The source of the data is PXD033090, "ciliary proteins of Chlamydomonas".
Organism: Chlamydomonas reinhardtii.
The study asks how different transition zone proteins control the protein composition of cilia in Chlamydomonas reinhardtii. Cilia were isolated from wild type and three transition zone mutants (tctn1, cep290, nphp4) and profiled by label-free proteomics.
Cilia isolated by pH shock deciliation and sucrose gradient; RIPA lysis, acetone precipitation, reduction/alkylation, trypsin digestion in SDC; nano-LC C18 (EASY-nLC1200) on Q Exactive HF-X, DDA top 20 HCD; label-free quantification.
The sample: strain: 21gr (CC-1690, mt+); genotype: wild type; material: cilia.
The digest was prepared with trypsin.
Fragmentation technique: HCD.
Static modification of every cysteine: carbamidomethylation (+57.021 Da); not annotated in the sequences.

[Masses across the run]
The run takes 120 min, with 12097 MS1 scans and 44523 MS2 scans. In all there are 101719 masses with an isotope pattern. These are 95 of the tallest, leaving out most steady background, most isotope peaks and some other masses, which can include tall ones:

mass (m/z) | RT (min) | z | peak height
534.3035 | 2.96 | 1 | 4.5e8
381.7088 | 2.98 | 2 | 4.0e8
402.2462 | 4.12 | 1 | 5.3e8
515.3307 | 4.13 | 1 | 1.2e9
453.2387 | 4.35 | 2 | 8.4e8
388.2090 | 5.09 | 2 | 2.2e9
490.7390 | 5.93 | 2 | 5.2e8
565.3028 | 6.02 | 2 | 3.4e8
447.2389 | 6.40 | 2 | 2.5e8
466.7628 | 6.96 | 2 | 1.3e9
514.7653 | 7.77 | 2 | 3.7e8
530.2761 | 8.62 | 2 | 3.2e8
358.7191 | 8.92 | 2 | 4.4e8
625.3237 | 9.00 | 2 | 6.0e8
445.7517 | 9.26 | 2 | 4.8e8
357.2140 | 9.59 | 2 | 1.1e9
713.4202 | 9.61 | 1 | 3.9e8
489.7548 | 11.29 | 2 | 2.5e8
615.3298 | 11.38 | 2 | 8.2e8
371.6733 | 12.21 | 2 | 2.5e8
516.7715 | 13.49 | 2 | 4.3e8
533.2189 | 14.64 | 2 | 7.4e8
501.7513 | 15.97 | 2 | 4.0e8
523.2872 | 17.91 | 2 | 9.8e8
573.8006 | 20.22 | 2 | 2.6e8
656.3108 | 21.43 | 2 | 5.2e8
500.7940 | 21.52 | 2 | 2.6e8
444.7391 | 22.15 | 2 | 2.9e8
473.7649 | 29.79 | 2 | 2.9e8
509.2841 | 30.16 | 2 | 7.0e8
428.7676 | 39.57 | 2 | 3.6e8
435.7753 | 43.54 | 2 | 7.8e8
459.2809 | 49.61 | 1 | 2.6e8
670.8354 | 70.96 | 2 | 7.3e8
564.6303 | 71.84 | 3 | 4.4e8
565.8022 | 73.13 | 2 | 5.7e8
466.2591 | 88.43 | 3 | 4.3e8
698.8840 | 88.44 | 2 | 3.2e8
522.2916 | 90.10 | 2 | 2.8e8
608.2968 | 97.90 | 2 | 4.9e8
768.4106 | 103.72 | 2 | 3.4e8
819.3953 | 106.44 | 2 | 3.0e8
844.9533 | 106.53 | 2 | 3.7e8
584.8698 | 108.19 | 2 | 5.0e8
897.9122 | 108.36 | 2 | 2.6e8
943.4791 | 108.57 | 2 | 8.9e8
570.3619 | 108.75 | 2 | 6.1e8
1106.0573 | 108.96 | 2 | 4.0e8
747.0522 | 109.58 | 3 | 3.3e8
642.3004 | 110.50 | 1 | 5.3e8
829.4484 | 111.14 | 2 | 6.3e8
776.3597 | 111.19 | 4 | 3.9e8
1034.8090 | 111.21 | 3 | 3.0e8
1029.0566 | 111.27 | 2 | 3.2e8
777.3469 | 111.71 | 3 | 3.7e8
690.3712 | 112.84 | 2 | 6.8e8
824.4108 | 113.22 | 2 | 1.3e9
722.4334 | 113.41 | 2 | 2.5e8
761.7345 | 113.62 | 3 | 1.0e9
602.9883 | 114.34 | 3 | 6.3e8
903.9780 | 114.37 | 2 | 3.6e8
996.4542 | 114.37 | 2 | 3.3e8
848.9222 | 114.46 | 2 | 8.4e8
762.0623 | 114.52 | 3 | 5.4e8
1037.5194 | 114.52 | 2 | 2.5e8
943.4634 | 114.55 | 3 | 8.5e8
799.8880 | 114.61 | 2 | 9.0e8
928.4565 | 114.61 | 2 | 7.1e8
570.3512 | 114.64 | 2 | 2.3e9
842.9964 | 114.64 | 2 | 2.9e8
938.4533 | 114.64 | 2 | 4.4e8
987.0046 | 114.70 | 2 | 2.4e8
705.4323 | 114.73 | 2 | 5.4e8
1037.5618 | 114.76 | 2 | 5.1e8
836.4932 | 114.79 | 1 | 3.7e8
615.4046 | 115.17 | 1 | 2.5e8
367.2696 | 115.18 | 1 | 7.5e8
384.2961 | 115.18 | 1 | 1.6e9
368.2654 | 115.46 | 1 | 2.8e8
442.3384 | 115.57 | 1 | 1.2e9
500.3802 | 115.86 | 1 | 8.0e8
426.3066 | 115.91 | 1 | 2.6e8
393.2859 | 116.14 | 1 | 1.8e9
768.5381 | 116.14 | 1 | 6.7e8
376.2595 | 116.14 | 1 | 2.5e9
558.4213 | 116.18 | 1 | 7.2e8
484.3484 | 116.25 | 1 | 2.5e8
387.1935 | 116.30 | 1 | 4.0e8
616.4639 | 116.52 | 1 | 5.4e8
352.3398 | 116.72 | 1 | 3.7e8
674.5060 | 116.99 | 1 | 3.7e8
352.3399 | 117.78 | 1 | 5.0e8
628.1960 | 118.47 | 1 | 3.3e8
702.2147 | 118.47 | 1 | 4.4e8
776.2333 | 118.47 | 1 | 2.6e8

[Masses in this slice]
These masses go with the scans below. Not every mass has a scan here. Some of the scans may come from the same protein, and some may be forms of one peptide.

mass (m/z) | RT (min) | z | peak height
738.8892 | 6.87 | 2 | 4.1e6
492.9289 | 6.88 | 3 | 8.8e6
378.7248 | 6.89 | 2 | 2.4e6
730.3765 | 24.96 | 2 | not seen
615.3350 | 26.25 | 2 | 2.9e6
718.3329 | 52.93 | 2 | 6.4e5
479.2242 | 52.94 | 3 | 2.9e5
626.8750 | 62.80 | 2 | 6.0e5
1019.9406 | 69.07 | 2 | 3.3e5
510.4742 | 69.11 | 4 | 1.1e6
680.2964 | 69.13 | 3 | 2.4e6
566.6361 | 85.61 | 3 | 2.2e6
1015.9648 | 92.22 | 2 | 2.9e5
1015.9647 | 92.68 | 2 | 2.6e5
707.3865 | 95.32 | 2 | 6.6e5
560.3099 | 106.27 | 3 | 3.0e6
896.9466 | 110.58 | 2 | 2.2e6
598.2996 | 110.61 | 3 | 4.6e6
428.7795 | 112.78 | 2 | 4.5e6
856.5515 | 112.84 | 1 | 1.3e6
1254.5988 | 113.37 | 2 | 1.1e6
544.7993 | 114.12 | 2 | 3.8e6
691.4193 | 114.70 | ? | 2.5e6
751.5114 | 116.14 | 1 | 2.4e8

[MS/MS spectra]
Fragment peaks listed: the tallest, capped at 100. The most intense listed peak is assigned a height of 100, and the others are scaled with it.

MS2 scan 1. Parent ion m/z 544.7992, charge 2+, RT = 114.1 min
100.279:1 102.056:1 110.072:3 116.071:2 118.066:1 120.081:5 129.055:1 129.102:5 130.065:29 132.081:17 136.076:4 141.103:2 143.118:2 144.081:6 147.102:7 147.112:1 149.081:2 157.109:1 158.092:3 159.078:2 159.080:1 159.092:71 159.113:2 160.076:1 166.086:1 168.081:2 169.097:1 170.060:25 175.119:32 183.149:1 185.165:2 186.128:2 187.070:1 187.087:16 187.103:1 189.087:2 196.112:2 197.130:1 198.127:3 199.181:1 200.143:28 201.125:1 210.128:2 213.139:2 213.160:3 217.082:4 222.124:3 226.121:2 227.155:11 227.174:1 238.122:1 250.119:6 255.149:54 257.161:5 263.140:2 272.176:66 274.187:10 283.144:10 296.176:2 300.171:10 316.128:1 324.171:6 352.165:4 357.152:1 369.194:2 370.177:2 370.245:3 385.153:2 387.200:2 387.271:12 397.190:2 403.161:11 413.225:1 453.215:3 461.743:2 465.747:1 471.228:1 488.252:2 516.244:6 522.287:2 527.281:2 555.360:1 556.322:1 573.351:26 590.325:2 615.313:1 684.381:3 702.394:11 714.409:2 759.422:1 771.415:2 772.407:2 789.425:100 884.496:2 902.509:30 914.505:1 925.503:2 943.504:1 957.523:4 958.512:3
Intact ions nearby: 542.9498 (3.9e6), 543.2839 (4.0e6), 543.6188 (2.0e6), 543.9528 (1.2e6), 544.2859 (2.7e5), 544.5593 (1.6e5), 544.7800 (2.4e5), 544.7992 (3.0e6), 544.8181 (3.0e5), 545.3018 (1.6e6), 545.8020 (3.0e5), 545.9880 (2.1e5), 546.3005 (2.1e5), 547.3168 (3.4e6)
Ion assignments: y1 175.119; y2 274.187; y3 387.271; y4 573.351; y5 702.394; y6 789.425; y7 902.509; b2 300.171; b3 387.200; b4 516.244; y1-18 157.109; y1-17 158.092; y2-17 257.161; y3-17 370.245; y4-17 556.322; y5-18 684.381; y6-18 771.415; y7-18 884.496; b3-18 369.194; a2 272.176; a4 488.252; int. LV-28 185.165; int. SE-28 189.087; int. LS 201.125; int. LV 213.160; int. SE 217.082; int. EW 316.128; int. SEW-18 385.153; int. SEW 403.161; E immonium 102.056; W immonium 159.092
Candidate: WLSEWLVR
Certainty: firm
Close rivals: none found
Source protein: Uncharacterized protein (CHLRE_17g718750v5, A0A2K3CQ70)

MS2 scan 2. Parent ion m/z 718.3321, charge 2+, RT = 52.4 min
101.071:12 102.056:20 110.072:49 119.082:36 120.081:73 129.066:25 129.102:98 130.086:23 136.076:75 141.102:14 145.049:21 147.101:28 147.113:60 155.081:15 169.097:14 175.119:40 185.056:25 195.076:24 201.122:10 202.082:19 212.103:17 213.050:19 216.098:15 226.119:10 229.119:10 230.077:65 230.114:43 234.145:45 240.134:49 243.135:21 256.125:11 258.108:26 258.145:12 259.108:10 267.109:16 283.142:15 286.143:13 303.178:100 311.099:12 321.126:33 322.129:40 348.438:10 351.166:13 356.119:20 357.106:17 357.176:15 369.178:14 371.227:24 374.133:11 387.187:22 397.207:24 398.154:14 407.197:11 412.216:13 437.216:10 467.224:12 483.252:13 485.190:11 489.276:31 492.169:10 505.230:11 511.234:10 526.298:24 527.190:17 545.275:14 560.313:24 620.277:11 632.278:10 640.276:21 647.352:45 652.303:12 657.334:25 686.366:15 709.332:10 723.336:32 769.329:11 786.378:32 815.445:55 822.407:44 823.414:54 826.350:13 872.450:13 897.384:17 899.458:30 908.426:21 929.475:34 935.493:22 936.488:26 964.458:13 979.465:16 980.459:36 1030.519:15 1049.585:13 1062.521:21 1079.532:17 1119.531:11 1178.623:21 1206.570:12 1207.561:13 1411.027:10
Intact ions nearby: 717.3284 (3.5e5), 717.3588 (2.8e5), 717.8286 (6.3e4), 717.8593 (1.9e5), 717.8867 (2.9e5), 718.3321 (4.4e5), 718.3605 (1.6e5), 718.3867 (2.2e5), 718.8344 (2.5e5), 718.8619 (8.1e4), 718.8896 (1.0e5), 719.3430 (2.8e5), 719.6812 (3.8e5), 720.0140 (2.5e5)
Ion assignments: y1 147.113; y4 526.298; y5 657.334; y6 786.378; y7 899.458; y8 1062.521; y9 1119.531; y10 1206.570; b2 230.077; b4 374.133; y1-18 129.102; y1-17 130.086; y3-18 371.227; y11-17^2 652.303; b2-17 213.050; b4-18 356.119; b4-17 357.106; b6-18 632.278; a2 202.082; parent-18^2 709.332; int. IEMH 511.234; int. EMHE 527.190; E immonium 102.056; H immonium 110.072; Y immonium 136.076
Candidate: DNSGYIEMHELK
Certainty: firm
Close rivals: none found
Source protein: Uncharacterized protein (CHLRE_17g718750v5, A0A2K3CQ70)
Further peaks fit a co-eluting peptide: EKELLVAAYDQR, 2+, precursor 717.89. Ions: y1 175.119; b2 258.145; y2 303.178; b3 387.187; y6 723.336; y7 822.407; y8 935.493

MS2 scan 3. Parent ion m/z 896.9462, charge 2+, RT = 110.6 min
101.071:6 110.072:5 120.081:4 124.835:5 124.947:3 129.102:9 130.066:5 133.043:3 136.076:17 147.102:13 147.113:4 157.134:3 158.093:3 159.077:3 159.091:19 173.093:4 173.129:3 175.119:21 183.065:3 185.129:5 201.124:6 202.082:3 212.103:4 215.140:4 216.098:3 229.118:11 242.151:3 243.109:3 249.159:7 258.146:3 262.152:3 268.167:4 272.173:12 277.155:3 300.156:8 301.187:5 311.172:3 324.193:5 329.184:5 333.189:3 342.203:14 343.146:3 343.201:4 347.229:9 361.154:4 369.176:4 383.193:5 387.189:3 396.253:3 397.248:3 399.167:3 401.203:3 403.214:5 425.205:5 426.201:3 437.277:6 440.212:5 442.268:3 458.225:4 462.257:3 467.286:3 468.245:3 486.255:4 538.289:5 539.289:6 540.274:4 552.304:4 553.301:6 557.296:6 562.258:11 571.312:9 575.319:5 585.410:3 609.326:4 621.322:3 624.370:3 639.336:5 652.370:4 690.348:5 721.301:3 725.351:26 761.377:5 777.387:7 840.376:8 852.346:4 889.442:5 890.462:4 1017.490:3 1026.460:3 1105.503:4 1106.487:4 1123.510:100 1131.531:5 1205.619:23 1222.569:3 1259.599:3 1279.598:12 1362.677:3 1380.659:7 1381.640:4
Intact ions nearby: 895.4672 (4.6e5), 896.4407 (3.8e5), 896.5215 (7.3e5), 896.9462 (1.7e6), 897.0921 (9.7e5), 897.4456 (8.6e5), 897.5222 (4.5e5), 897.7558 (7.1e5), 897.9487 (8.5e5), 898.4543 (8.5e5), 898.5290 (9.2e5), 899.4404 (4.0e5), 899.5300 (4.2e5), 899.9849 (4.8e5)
Ion assignments: y1 175.119; y2 272.173; y3 403.214; y4 540.274; y7 725.351; y8 840.376; y9 1026.460; y10 1123.510; y10^2 562.258; y11 1222.569; y12 1279.598; y13 1380.659; b2 229.118; b3 342.203; b6 571.312; y1-17 158.093; y10-18 1105.503; y10-17 1106.487; b3-18 324.193; b6-18 553.301; b7-18 652.370; a2 201.124; int. LA-28 157.134; int. TG 159.077; int. AT 173.093; int. LA 185.129; int. TGV 258.146; int. DLA 300.156; int. ATGV 329.184; int. LATG 343.201; int. PWD 399.167; int. DLAT 401.203; H immonium 110.072; W immonium 159.091
Candidate: LDLATGVPWDGGAHMPR
Certainty: firm
Close rivals: none found
Source protein: Uncharacterized protein (CHLRE_17g718750v5, A0A2K3CQ70)

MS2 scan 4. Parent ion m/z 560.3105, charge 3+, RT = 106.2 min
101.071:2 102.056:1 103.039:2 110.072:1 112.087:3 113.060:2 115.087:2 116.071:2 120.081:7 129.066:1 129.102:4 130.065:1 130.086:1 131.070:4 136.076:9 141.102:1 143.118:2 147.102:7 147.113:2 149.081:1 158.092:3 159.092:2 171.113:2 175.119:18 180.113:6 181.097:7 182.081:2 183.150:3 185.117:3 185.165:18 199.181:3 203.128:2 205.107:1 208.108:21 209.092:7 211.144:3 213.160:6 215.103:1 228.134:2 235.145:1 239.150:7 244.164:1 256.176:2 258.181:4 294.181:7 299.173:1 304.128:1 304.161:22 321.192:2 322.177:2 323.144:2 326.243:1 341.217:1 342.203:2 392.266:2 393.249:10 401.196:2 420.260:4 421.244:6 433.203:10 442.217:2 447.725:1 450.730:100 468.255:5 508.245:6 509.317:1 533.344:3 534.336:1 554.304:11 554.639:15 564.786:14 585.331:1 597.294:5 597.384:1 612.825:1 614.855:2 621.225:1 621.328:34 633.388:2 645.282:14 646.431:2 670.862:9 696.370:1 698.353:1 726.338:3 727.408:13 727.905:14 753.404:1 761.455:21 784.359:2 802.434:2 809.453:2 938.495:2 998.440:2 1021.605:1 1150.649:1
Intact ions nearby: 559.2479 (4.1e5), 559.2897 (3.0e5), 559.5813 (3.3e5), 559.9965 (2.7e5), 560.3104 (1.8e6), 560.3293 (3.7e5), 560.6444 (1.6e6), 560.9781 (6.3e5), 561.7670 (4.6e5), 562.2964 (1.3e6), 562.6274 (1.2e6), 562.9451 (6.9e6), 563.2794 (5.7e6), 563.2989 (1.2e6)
Ion assignments: y1 175.119; y2 304.161; y3 433.203; y5 645.282; y5^2 323.144; y6^2 401.196; y7^2 450.730; y8^2 508.245; y9^2 564.786; y10^2 621.328; y11^2 670.862; y12^2 727.408; y1-17 158.092; y6-17 784.359; y7-17^2 442.217; b2-18 208.108; b2-17 209.092; b3-18 321.192; b3-17 322.177; b4-18 420.260; b4-17 421.244; b5-18 533.344; b6-18 646.431; b7-18 761.455; b11-18^2 614.855; a1 101.071; parent-18^3 554.304; int. PL-28 183.150; int. LV-28 185.165; int. PL 211.144; int. LV 213.160; int. DV 215.103; int. VR 256.176; int. LVL 326.243; int. LLD 342.203; int. DVRP 468.255; E immonium 102.056; R-17 immonium 112.087; parent-18^3 M+1 554.639; y12^2 M+1 727.905
Candidate: QPLVLLDVRPDEER
Certainty: firm
Close rivals: none found
Source protein: Uncharacterized protein (CHLRE_17g718750v5, A0A2K3CQ70)

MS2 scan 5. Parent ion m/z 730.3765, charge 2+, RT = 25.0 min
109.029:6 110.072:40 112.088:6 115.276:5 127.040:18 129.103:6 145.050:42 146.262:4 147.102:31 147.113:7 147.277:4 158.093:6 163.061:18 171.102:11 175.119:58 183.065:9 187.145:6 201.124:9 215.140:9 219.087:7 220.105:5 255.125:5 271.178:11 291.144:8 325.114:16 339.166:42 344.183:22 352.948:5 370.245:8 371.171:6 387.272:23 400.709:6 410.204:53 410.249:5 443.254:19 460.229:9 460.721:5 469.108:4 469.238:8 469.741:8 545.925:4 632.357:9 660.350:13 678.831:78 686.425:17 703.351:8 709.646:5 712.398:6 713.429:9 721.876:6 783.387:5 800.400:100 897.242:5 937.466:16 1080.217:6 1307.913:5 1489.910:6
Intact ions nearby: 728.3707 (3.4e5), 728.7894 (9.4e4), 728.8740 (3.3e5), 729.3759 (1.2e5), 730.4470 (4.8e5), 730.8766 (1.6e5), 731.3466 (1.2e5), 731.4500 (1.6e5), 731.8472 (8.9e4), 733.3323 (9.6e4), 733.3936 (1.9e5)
Ion assignments: y1 175.119; y6 703.351; y7 800.400; y7^2 400.709; y8 937.466; y8^2 469.238; b3 339.166; b4 410.204; b6 660.350; y1-17 158.093; y7-17 783.387; y8-18^2 460.229; y8-17^2 460.721; a6 632.357; H immonium 110.072; R-17 immonium 112.088; y8^2 M+1 469.741
Candidate: (pyro)-QVQALHPGSQQQR
Certainty: firm
Close rivals: none found
Source protein: Uncharacterized protein (CHLRE_17g718750v5, A0A2K3CQ70)

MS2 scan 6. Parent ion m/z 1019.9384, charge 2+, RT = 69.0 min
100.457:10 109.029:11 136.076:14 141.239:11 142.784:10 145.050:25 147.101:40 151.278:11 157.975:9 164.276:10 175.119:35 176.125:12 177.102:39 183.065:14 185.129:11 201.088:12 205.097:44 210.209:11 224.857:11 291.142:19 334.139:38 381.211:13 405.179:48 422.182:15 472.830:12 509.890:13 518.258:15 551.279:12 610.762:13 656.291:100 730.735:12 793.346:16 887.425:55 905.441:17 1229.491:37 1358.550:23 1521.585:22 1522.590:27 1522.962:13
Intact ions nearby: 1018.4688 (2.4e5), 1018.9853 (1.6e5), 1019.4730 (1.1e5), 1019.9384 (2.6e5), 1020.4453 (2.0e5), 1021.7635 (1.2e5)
Ion assignments: y1 175.119; y3 422.182; y5 656.291; y6 793.346; y10 1229.491; y11 1358.550; b2 205.097; b3 334.139; b4 405.179; b5 518.258; a2 177.102; int. AL 185.129; int. EA 201.088; Y immonium 136.076
Candidate: GFEALYEGDYTHPHSCR
Certainty: firm
Close rivals: none found
Source protein: Uncharacterized protein (CHLRE_17g718750v5, A0A2K3CQ70)

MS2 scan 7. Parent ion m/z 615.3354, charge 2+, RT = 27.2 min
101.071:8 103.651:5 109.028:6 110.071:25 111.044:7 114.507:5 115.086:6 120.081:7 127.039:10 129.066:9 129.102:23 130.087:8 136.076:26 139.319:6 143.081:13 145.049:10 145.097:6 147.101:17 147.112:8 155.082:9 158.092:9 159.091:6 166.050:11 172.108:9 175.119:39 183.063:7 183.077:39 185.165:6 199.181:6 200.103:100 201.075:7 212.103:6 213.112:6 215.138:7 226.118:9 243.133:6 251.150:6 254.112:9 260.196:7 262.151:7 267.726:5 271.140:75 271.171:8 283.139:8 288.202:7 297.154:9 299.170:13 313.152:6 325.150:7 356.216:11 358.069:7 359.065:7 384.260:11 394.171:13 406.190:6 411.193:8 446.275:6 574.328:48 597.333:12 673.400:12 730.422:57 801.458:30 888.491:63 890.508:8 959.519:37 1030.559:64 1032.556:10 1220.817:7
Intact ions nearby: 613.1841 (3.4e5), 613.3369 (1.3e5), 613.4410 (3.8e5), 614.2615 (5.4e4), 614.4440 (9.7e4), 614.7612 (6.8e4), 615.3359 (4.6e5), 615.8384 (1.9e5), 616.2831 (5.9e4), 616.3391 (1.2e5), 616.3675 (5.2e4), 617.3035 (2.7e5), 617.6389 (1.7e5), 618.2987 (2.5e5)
Ion assignments: y1 175.119; y2 262.151; y4 446.275; y6 574.328; y7 673.400; y8 730.422; y9 801.458; y10 888.491; y11 959.519; y12 1030.559; b2 200.103; b3 271.140; y1-17 158.092; b2-17 183.077; b3-17 254.112; b4-17 325.150; a2 172.108; int. AA-28 115.086; int. AG 129.066; int. AA 143.081; int. VGAA 299.170; Q immonium 101.071
Candidate: AQAASAGVGAALSR
Certainty: firm
Close rivals: none found
Source protein: Uncharacterized protein (CHLRE_17g718750v5, A0A2K3CQ70)

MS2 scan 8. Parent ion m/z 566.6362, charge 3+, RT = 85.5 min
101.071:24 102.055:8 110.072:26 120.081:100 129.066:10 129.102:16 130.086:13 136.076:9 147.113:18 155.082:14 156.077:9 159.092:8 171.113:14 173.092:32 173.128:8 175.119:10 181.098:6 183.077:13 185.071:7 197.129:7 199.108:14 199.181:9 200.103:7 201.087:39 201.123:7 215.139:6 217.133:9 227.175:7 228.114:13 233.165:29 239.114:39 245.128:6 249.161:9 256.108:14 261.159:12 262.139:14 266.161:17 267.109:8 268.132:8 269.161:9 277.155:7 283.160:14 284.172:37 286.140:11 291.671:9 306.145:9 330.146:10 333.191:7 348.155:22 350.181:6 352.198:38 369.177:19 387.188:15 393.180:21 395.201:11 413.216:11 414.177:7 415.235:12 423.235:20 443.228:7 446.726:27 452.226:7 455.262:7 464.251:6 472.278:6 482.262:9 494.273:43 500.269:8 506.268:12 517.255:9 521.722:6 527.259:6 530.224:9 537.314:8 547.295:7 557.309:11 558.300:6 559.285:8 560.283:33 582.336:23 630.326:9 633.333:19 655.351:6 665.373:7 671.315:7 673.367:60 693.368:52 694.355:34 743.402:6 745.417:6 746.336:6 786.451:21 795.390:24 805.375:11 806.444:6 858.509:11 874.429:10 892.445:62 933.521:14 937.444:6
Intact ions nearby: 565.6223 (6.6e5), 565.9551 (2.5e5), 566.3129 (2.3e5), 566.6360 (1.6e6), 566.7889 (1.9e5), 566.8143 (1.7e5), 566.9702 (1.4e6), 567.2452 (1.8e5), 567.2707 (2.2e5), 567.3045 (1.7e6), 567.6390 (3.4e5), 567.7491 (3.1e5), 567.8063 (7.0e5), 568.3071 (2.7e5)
Ion assignments: y1 147.113; y2 262.139; y3 393.180; y4 506.268; y7 795.390; y8 892.445; y8^2 446.726; b2 239.114; b3 352.198; b4 423.235; b5 494.273; b6^2 283.160; b7 693.368; y1-18 129.102; y1-17 130.086; y8-18 874.429; b6-18 547.295; a7 665.373; int. PTS-18 268.132; int. PTS 286.140; int. PTST 387.188; int. PTSTI 500.269; Q immonium 101.071; H immonium 110.072
Candidate: THIAAAQLPTSTIMDK
Certainty: firm
Close rivals: none found
Source protein: Uncharacterized protein (CHLRE_17g718750v5, A0A2K3CQ70)
Further peaks fit a co-eluting peptide: EAFILFEHK, 2+, precursor 567.31. Ions: b2 201.087; y2 284.172; b3 348.155; y3 413.216; y4 560.283; y5 673.367; y6 786.451; y7 933.521

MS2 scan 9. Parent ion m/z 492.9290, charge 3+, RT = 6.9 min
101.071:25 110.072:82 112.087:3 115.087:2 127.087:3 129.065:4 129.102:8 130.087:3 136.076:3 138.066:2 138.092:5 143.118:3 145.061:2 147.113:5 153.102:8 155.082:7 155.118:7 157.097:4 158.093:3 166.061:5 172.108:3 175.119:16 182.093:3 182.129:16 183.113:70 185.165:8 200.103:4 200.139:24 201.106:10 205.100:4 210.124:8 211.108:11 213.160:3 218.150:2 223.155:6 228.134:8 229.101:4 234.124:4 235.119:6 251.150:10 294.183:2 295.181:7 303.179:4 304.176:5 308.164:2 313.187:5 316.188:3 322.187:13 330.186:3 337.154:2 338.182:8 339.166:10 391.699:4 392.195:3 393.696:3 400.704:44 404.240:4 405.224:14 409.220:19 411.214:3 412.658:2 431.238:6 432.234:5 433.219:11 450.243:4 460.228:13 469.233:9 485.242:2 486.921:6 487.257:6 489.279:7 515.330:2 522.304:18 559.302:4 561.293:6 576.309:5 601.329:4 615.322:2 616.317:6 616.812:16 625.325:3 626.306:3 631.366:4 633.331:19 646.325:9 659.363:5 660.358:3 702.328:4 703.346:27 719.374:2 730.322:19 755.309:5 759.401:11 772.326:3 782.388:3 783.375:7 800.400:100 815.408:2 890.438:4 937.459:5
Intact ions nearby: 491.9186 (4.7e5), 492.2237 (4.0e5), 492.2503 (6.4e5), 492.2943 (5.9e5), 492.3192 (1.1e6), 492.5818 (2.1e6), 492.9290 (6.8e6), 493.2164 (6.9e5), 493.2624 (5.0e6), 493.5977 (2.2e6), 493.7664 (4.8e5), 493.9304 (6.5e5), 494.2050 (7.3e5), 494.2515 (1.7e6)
Compared with scan 5, this peptide measures about 17.03 Da heavier. Shared peaks include that scan's y1, y6, y7, y7^2, y8 and y8^2.
Ion assignments: y1 175.119; y2 303.179; y3 431.238; y4 559.302; y5 646.325; y6 703.346; y7 800.400; y7^2 400.704; y8 937.459; y8^2 469.233; y10^2 561.293; y11^2 625.325; y12^3 450.243; b2 228.134; y1-17 158.093; y7-18 782.388; y7-17 783.375; y7-18^2 391.699; y7-17^2 392.195; y8-18^2 460.228; y11-18^2 616.317; y11-17^2 616.812; b2-18 210.124; b2-17 211.108; b3-18 338.182; b3-17 339.166; b4-18 409.220; b5-18 522.304; b6-18 659.363; b6-18^2 330.186; a1 101.071; a2 200.139; parent-18^3 486.921; parent-17^3 487.257; int. PG-28 127.087; int. GS 145.061; int. PG 155.082; int. QA-28 172.108; int. QA 200.103; int. LH-28 223.155; int. HP 235.119; int. LH 251.150; int. QAL 313.187; int. ALH 322.187; int. LHPG 405.224; H immonium 110.072; R-17 immonium 112.087
Candidate: QVQALHPGSQQQR
Certainty: firm
Close rivals: none found
Source protein: Uncharacterized protein (CHLRE_17g718750v5, A0A2K3CQ70)

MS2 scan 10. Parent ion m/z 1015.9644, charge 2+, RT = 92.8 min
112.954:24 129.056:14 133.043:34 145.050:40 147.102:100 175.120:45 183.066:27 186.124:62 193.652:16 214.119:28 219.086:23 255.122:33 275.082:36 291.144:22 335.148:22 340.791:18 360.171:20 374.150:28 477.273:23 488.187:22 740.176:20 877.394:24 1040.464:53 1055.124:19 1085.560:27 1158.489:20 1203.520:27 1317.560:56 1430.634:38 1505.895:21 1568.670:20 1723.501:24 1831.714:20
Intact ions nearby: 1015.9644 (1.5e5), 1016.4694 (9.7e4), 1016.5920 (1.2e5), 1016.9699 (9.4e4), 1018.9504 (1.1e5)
Ion assignments: y1 175.120; y2 335.148; y8 877.394; y9 1040.464; y10 1203.520; y11 1317.560; y12 1430.634; b2 214.119; b3 374.150; b5 488.187; a2 186.124; int. CGG 275.082; C(cam) immonium 133.043
Candidate: NVCGGIINYYNQGGSVCR
Certainty: firm
Close rivals: none found
Source protein: Uncharacterized protein (CHLRE_17g718750v5, A0A2K3CQ70)

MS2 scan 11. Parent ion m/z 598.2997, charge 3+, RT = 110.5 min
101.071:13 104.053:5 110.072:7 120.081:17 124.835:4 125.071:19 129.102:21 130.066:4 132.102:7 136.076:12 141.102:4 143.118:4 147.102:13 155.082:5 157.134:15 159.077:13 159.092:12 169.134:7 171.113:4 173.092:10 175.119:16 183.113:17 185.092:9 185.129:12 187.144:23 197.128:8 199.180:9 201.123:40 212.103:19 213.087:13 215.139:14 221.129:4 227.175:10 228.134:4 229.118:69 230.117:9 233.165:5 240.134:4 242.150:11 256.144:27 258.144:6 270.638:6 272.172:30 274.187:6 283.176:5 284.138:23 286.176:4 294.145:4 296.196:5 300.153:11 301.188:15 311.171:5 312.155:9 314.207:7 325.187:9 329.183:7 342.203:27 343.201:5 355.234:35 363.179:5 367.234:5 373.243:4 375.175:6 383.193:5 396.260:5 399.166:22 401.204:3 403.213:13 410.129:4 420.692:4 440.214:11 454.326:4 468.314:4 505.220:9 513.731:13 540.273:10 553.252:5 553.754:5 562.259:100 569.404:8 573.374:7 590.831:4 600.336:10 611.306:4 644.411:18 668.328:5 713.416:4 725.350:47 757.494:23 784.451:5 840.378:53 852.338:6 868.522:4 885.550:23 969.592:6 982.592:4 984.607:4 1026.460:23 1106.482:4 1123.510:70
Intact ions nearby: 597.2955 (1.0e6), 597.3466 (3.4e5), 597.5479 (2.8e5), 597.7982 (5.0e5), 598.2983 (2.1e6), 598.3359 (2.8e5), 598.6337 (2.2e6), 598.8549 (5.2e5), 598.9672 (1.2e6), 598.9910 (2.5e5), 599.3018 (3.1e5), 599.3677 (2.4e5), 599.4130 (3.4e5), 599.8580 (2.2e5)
Same neutral mass as scan 3, in a different charge state and at about the same time. Shared peaks include scan 3's y2, y3, y4, y7, y8, y9, y10 and y10^2.
Ion assignments: y1 175.119; y2 272.172; y3 403.213; y4 540.273; y4^2 270.638; y5 611.306; y6 668.328; y7 725.350; y7^2 363.179; y8 840.378; y8^2 420.692; y9 1026.460; y9^2 513.731; y10 1123.510; y10^2 562.259; b2 229.118; b3 342.203; y9-17^2 505.220; y10-17 1106.482; y10-18^2 553.252; a2 201.123; a3 314.207; int. AT-18 155.082; int. LA-28 157.134; int. TG 159.077; int. VP-28 169.134; int. AT 173.092; int. LA 185.129; int. VP 197.128; int. TGV-18 240.134; int. PW-28 256.144; int. TGV 258.144; int. PW 284.138; int. LAT 286.176; int. DLA 300.153; int. ATGV 329.183; int. PWD 399.166; int. DLAT 401.204; M immonium 104.053; H immonium 110.072; W immonium 159.092; y10-18^2 M+1 553.754
Candidate: LDLATGVPWDGGAHMPR
Certainty: firm
Close rivals: none found
Source protein: Uncharacterized protein (CHLRE_17g718750v5, A0A2K3CQ70)

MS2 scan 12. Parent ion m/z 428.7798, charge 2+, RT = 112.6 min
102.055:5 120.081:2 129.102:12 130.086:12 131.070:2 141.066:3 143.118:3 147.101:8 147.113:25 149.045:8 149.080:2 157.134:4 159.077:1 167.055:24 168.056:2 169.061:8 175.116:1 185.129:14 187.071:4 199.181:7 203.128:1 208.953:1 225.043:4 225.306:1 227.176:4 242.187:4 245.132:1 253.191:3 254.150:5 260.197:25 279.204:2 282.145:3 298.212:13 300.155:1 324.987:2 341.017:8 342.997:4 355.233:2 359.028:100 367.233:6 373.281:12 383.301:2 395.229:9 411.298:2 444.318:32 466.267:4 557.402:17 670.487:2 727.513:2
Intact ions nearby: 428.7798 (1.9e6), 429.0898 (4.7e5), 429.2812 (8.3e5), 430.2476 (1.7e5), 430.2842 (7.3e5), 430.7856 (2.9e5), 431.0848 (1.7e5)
Ion assignments: y1 147.113; y2 260.197; y3 373.281; y4 444.318; y5 557.402; y5^2 279.204; y6 670.487; y7 727.513; b2 187.071; b3 300.155; y1-18 129.102; y1-17 130.086; y2-18 242.187; b2-18 169.061; b3-18 282.145; b4-18 395.229; b5-18 466.267; a1 102.055; a2 159.077; int. LLA 298.212; int. GLLA 355.233; int. LLAL 411.298
Candidate: EGLLALLK
Certainty: firm
Close rivals: none found
Source protein: Uncharacterized protein (CHLRE_17g718750v5, A0A2K3CQ70)

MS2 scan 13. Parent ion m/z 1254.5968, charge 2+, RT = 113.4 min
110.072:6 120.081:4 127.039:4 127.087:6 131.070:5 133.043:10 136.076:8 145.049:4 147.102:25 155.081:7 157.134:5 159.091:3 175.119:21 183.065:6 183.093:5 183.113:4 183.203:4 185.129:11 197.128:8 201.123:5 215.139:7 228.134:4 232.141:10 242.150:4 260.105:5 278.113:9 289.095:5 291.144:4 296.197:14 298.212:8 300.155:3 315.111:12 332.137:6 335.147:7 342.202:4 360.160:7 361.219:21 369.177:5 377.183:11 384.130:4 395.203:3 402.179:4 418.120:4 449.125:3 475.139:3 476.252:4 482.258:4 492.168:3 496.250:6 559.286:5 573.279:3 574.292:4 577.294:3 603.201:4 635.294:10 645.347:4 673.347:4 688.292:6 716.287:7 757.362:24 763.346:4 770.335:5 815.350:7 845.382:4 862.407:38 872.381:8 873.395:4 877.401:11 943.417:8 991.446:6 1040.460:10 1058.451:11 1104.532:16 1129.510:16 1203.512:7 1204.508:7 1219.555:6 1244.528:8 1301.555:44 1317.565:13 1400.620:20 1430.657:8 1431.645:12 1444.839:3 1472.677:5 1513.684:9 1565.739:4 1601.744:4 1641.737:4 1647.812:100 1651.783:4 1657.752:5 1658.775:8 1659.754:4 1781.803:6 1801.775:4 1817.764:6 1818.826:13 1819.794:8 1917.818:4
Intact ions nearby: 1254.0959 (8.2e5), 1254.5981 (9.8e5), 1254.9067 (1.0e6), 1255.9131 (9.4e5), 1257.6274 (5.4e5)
Ion assignments: y1 175.119; y2 335.147; y6 635.294; y7 763.346; y8 877.401; y9 1040.460; y10 1203.512; y11 1317.565; y12 1430.657; y15 1657.752; b2 215.139; b2-18 197.128; b3-18 296.197; b5-17 574.292; b6-17 673.347; C(cam) immonium 133.043; Y immonium 136.076; y10 M+1 1204.508
Candidate: ITVYNVCGGIINYYNQGGSVCR isolated at M+1
Certainty: good
Close rivals: none found
Source protein: Uncharacterized protein (CHLRE_17g718750v5, A0A2K3CQ70)

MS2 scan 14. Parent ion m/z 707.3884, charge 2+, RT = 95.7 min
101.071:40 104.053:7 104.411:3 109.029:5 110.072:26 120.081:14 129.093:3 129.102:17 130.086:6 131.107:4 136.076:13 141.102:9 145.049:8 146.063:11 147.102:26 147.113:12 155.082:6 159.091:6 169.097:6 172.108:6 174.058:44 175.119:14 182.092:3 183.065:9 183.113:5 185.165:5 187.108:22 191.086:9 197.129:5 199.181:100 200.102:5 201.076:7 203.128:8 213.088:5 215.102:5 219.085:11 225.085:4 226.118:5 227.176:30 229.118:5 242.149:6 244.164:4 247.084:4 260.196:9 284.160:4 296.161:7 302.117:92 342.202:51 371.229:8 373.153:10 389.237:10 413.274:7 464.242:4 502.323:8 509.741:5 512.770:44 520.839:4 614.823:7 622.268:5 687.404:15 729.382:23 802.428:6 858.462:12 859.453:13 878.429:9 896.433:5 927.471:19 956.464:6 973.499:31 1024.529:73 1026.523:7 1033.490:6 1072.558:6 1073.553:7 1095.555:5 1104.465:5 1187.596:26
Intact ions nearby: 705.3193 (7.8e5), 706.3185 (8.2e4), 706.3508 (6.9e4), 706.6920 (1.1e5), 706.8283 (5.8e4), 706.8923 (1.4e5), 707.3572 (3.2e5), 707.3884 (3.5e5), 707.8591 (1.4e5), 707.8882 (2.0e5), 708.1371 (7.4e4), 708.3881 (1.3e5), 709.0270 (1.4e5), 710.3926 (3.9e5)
Ion assignments: y1 147.113; y2 260.196; y3 389.237; y4 502.323; y6 687.404; y7 802.428; y8 859.453; y9 973.499; y10 1072.558; y11 1187.596; b2 227.176; b3 342.202; y1-18 129.102; y1-17 130.086; y3-18 371.229; y9-17 956.464; a2 199.181; Q immonium 101.071; y10 M+1 1073.553
Candidate: LIDVNGN(deam)GQIELK
Certainty: good
Close rivals: none found
Source protein: Uncharacterized protein (CHLRE_17g718750v5, A0A2K3CQ70)

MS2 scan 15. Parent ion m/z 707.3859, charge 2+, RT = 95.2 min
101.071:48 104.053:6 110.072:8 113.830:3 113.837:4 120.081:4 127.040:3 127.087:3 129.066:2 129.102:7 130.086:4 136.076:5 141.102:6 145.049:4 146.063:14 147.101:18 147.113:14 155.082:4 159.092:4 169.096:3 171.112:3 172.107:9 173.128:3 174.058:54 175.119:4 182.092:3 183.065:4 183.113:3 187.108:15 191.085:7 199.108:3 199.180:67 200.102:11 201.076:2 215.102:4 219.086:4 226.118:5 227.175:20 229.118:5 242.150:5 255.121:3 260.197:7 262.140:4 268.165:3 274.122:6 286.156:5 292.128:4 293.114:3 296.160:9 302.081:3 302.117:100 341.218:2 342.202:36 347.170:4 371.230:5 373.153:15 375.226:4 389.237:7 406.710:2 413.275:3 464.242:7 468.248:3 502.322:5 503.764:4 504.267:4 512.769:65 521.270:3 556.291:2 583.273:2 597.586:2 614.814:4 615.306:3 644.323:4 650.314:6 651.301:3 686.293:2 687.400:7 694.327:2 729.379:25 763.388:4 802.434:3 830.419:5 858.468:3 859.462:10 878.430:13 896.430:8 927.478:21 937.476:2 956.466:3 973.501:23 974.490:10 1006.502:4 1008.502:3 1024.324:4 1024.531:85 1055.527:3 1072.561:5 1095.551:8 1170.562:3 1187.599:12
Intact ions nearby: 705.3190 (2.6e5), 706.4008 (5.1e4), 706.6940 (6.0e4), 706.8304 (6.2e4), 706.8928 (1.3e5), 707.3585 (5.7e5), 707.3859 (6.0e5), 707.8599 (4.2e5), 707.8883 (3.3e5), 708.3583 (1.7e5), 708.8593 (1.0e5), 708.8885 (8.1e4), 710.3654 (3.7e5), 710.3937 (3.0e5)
Same precursor as scan 14. Recurring here: that scan's y3, y4, y6, y7, y8, y9, y10 and y11.
Ion assignments: y1 147.113; y2 260.197; y3 389.237; y4 502.322; y6 687.400; y7 802.434; y8 859.462; y9 973.501; y10 1072.561; y11 1187.599; b2 227.175; b3 342.202; y1-18 129.102; y1-17 130.086; y3-18 371.230; y9-17 956.466; y10-17 1055.527; y11-17 1170.562; b10-17 1008.502; a2 199.180; Q immonium 101.071
Candidate: LIDVNGN(deam)GQIELK
Certainty: good
Close rivals: LIDVN(deam)GNGQIELK, speculative
Source protein: Uncharacterized protein (CHLRE_17g718750v5, A0A2K3CQ70)

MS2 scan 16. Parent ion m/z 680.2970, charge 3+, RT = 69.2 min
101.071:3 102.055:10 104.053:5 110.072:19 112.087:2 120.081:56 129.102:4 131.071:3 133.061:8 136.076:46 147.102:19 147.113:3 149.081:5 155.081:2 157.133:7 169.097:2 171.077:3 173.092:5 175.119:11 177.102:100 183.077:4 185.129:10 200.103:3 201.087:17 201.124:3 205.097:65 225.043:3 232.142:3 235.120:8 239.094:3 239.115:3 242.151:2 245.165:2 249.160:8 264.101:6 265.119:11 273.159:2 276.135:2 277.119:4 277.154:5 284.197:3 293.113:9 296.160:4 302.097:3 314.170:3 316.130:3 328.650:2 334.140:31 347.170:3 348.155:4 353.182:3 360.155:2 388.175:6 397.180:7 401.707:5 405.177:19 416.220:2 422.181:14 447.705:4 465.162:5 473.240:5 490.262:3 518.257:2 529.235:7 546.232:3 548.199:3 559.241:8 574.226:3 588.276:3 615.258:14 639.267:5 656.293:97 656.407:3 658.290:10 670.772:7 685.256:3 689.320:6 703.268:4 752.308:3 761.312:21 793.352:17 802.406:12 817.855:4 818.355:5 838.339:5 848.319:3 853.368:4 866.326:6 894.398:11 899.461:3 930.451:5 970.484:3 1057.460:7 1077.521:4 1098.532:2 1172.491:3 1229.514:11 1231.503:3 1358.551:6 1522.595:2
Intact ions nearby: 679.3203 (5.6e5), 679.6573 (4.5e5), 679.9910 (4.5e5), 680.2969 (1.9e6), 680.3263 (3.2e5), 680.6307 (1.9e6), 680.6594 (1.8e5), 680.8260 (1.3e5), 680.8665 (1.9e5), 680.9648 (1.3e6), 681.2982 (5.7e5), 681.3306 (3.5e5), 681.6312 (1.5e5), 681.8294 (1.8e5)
The same neutral mass as scan 6, at another charge and at about the same time. Shared peaks include scan 6's b4, b5, y1, y3, y5, y6, y10 and y11.
Ion assignments: y1 175.119; y3 422.181; y4 559.241; y5 656.293; y5^2 328.650; y6 793.352; y6^2 397.180; y7 894.398; y7^2 447.705; y8 1057.460; y8^2 529.235; y9 1172.491; y10 1229.514; y10^2 615.258; y11 1358.551; y12^2 761.312; y13^2 817.855; y14^2 853.368; b2 205.097; b3 334.140; b4 405.177; b5 518.257; y5-17 639.267; y6-18^2 388.175; y11-18^2 670.772; y12-18^2 752.308; b3-18 316.130; a2 177.102; int. AL-28 157.133; int. EA-28 173.092; int. EA-18 183.077; int. AL 185.129; int. EA 201.087; int. HP 235.120; int. TH 239.115; int. LY-28 249.160; int. YT 265.119; int. FE 277.119; int. LY 277.154; int. YE 293.113; int. EAL-18 296.160; int. EGD 302.097; int. EAL 314.170; int. FEA 348.155; int. YEGD 465.162; E immonium 102.055; H immonium 110.072; R-17 immonium 112.087; F immonium 120.081; Y immonium 136.076; y13^2 M+1 818.355
Candidate: GFEALYEGDYTHPHSCR
Certainty: firm
Close rivals: none found
Source protein: Uncharacterized protein (CHLRE_17g718750v5, A0A2K3CQ70)

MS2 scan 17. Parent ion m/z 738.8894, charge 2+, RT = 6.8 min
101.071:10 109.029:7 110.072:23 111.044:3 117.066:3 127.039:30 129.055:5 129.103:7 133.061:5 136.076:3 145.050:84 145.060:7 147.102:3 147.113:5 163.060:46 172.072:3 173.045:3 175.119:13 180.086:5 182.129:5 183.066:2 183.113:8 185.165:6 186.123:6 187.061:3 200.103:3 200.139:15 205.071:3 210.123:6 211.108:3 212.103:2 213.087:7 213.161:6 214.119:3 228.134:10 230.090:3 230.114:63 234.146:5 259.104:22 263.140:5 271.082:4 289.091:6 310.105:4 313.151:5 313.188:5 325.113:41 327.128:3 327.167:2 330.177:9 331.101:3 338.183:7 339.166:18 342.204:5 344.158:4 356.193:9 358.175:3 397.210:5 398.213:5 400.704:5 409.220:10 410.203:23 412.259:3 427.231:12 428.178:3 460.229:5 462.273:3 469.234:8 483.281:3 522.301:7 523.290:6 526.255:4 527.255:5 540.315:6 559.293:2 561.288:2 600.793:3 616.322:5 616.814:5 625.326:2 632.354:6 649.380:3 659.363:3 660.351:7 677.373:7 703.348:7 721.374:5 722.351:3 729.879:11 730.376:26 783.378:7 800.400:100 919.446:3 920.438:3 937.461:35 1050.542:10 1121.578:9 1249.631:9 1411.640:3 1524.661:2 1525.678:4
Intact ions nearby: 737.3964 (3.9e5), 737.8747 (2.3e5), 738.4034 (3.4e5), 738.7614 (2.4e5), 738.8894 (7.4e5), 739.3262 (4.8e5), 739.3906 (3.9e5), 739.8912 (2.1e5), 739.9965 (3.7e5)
The same neutral mass as scan 9, in a different charge state and at about the same time. The peaks in common include scan 9's y4, y6, y7, y7^2, y8, y8^2, y10^2 and y11^2.
Ion assignments: y1 175.119; y4 559.293; y6 703.348; y7 800.400; y7^2 400.704; y8 937.461; y8^2 469.234; y9 1050.542; y10 1121.578; y10^2 561.288; y11 1249.631; y11^2 625.326; b2 228.134; b3 356.193; b4 427.231; b5 540.315; b6 677.373; y7-17 783.378; y8-18 919.446; y8-17 920.438; y8-18^2 460.229; y11-18^2 616.322; y11-17^2 616.814; b2-18 210.123; b2-17 211.108; b3-18 338.183; b3-17 339.166; b4-18 409.220; b4-17 410.203; b5-18 522.301; b5-17 523.290; b6-18 659.363; b6-17 660.351; a1 101.071; a2 200.139; a6 649.380; parent-18^2 729.879; parent-17^2 730.376; int. GS-28 117.066; int. GS 145.060; int. QA 200.103; int. QAL 313.188; int. SQQ 344.158; int. VQAL 412.259; H immonium 110.072
Candidate: QVQALHPGSQQQR
Certainty: firm
Close rivals: none found
Source protein: Uncharacterized protein (CHLRE_17g718750v5, A0A2K3CQ70)

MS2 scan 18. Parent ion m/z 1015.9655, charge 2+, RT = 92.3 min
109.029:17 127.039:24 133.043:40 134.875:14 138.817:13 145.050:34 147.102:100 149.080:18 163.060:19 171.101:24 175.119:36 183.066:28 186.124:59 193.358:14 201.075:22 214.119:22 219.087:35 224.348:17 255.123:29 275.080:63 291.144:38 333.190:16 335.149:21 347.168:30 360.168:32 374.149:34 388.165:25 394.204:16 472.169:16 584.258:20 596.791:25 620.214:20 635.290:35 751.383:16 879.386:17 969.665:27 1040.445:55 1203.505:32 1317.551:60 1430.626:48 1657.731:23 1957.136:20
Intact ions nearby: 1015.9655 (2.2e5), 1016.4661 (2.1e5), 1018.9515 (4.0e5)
The same precursor as scan 10. Shared peaks include that scan's b2, b3, y1, y2, y9, y10, y11 and y12.
Ion assignments: y1 175.119; y2 335.149; y6 635.290; y9 1040.445; y10 1203.505; y11 1317.551; y12 1430.626; b2 214.119; b3 374.149; b6-17 584.258; a2 186.124; int. CGG 275.080; int. CGGI 388.165; C(cam) immonium 133.043
Candidate: NVCGGIINYYNQGGSVCR
Certainty: firm
Close rivals: none found
Source protein: Uncharacterized protein (CHLRE_17g718750v5, A0A2K3CQ70)

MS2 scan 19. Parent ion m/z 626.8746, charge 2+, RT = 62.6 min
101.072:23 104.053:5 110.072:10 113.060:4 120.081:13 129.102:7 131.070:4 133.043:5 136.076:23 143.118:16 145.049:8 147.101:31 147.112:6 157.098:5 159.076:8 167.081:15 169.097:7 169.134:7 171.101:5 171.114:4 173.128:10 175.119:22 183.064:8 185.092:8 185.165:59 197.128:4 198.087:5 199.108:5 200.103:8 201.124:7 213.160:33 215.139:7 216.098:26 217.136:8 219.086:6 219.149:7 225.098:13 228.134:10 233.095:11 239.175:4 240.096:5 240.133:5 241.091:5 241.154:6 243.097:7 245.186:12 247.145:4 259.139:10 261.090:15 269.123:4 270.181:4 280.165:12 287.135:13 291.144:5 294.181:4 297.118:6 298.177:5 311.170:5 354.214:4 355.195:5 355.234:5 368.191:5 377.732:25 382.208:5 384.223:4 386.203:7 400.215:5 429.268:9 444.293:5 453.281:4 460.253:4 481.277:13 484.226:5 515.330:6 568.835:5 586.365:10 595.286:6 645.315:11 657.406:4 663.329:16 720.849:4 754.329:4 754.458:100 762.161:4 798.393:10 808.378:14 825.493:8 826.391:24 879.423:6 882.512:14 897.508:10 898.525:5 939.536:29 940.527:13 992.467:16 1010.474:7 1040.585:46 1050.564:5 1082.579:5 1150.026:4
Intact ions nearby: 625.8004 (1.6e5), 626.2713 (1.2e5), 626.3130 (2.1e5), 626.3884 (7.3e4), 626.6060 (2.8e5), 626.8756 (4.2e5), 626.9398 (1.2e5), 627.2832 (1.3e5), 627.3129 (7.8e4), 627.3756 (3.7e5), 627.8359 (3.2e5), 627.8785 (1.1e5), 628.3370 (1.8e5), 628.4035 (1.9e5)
Ion assignments: y1 175.119; y4 444.293; y5 515.330; y6 586.365; y7 657.406; y8 754.458; y8^2 377.732; y9 825.493; y10 882.512; y11 939.536; y12 1040.585; b2 213.160; b6-18 481.277; a2 185.165; int. TGG-18 198.087; int. TGG 216.098; int. APA 240.133; int. AVV 270.181; int. TGGA 287.135; int. APAA 311.170; int. PAAAA 382.208
Candidate: VLTGGAPAAAAVVR
Certainty: firm
Close rivals: none found
Source protein: Uncharacterized protein (CHLRE_17g718750v5, A0A2K3CQ70)

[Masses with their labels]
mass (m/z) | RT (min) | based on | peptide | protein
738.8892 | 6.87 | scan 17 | QVQALHPGSQQQR | Uncharacterized protein (A0A2K3CQ70)
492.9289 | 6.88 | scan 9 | QVQALHPGSQQQR | Uncharacterized protein (A0A2K3CQ70)
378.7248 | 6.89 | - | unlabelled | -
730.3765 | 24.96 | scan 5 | (pyro)-QVQALHPGSQQQR | Uncharacterized protein (A0A2K3CQ70)
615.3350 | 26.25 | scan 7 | AQAASAGVGAALSR | Uncharacterized protein (A0A2K3CQ70)
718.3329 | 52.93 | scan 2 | DNSGYIEMHELK | Uncharacterized protein (A0A2K3CQ70)
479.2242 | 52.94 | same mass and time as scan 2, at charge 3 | DNSGYIEMHELK | Uncharacterized protein (A0A2K3CQ70)
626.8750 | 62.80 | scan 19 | VLTGGAPAAAAVVR | Uncharacterized protein (A0A2K3CQ70)
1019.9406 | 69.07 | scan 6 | GFEALYEGDYTHPHSCR | Uncharacterized protein (A0A2K3CQ70)
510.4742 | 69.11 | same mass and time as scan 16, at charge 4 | GFEALYEGDYTHPHSCR | Uncharacterized protein (A0A2K3CQ70)
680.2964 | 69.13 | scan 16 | GFEALYEGDYTHPHSCR | Uncharacterized protein (A0A2K3CQ70)
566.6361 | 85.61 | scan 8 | THIAAAQLPTSTIMDK | Uncharacterized protein (A0A2K3CQ70)
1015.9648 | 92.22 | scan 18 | NVCGGIINYYNQGGSVCR | Uncharacterized protein (A0A2K3CQ70)
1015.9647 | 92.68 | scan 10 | NVCGGIINYYNQGGSVCR | Uncharacterized protein (A0A2K3CQ70)
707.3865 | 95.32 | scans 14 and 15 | LIDVNGN(deam)GQIELK | Uncharacterized protein (A0A2K3CQ70)
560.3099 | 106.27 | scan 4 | QPLVLLDVRPDEER | Uncharacterized protein (A0A2K3CQ70)
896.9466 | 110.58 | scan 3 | LDLATGVPWDGGAHMPR | Uncharacterized protein (A0A2K3CQ70)
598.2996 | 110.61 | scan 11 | LDLATGVPWDGGAHMPR | Uncharacterized protein (A0A2K3CQ70)
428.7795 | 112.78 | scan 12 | EGLLALLK | Uncharacterized protein (A0A2K3CQ70)
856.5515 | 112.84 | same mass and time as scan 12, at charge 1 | EGLLALLK | Uncharacterized protein (A0A2K3CQ70)
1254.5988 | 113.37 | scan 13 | ITVYNVCGGIINYYNQGGSVCR isolated at M+1 | Uncharacterized protein (A0A2K3CQ70)
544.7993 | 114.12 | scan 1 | WLSEWLVR | Uncharacterized protein (A0A2K3CQ70)
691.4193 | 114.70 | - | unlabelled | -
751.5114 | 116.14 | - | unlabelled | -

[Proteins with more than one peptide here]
- Scans 1, 2, 3, 4, 5, 6, 7, 8, 9, 10, 11, 12, 13, 14, 15, 16, 17, 18 and 19: 13 peptides of Uncharacterized protein (CHLRE_17g718750v5, A0A2K3CQ70). These scans cover residues 13-25, 88-101, 115-126, 188-204, 217-224, 231-247, 257-264, 512-527, 532-545, 569-582, 624-645 and 651-663 of its 673 residues.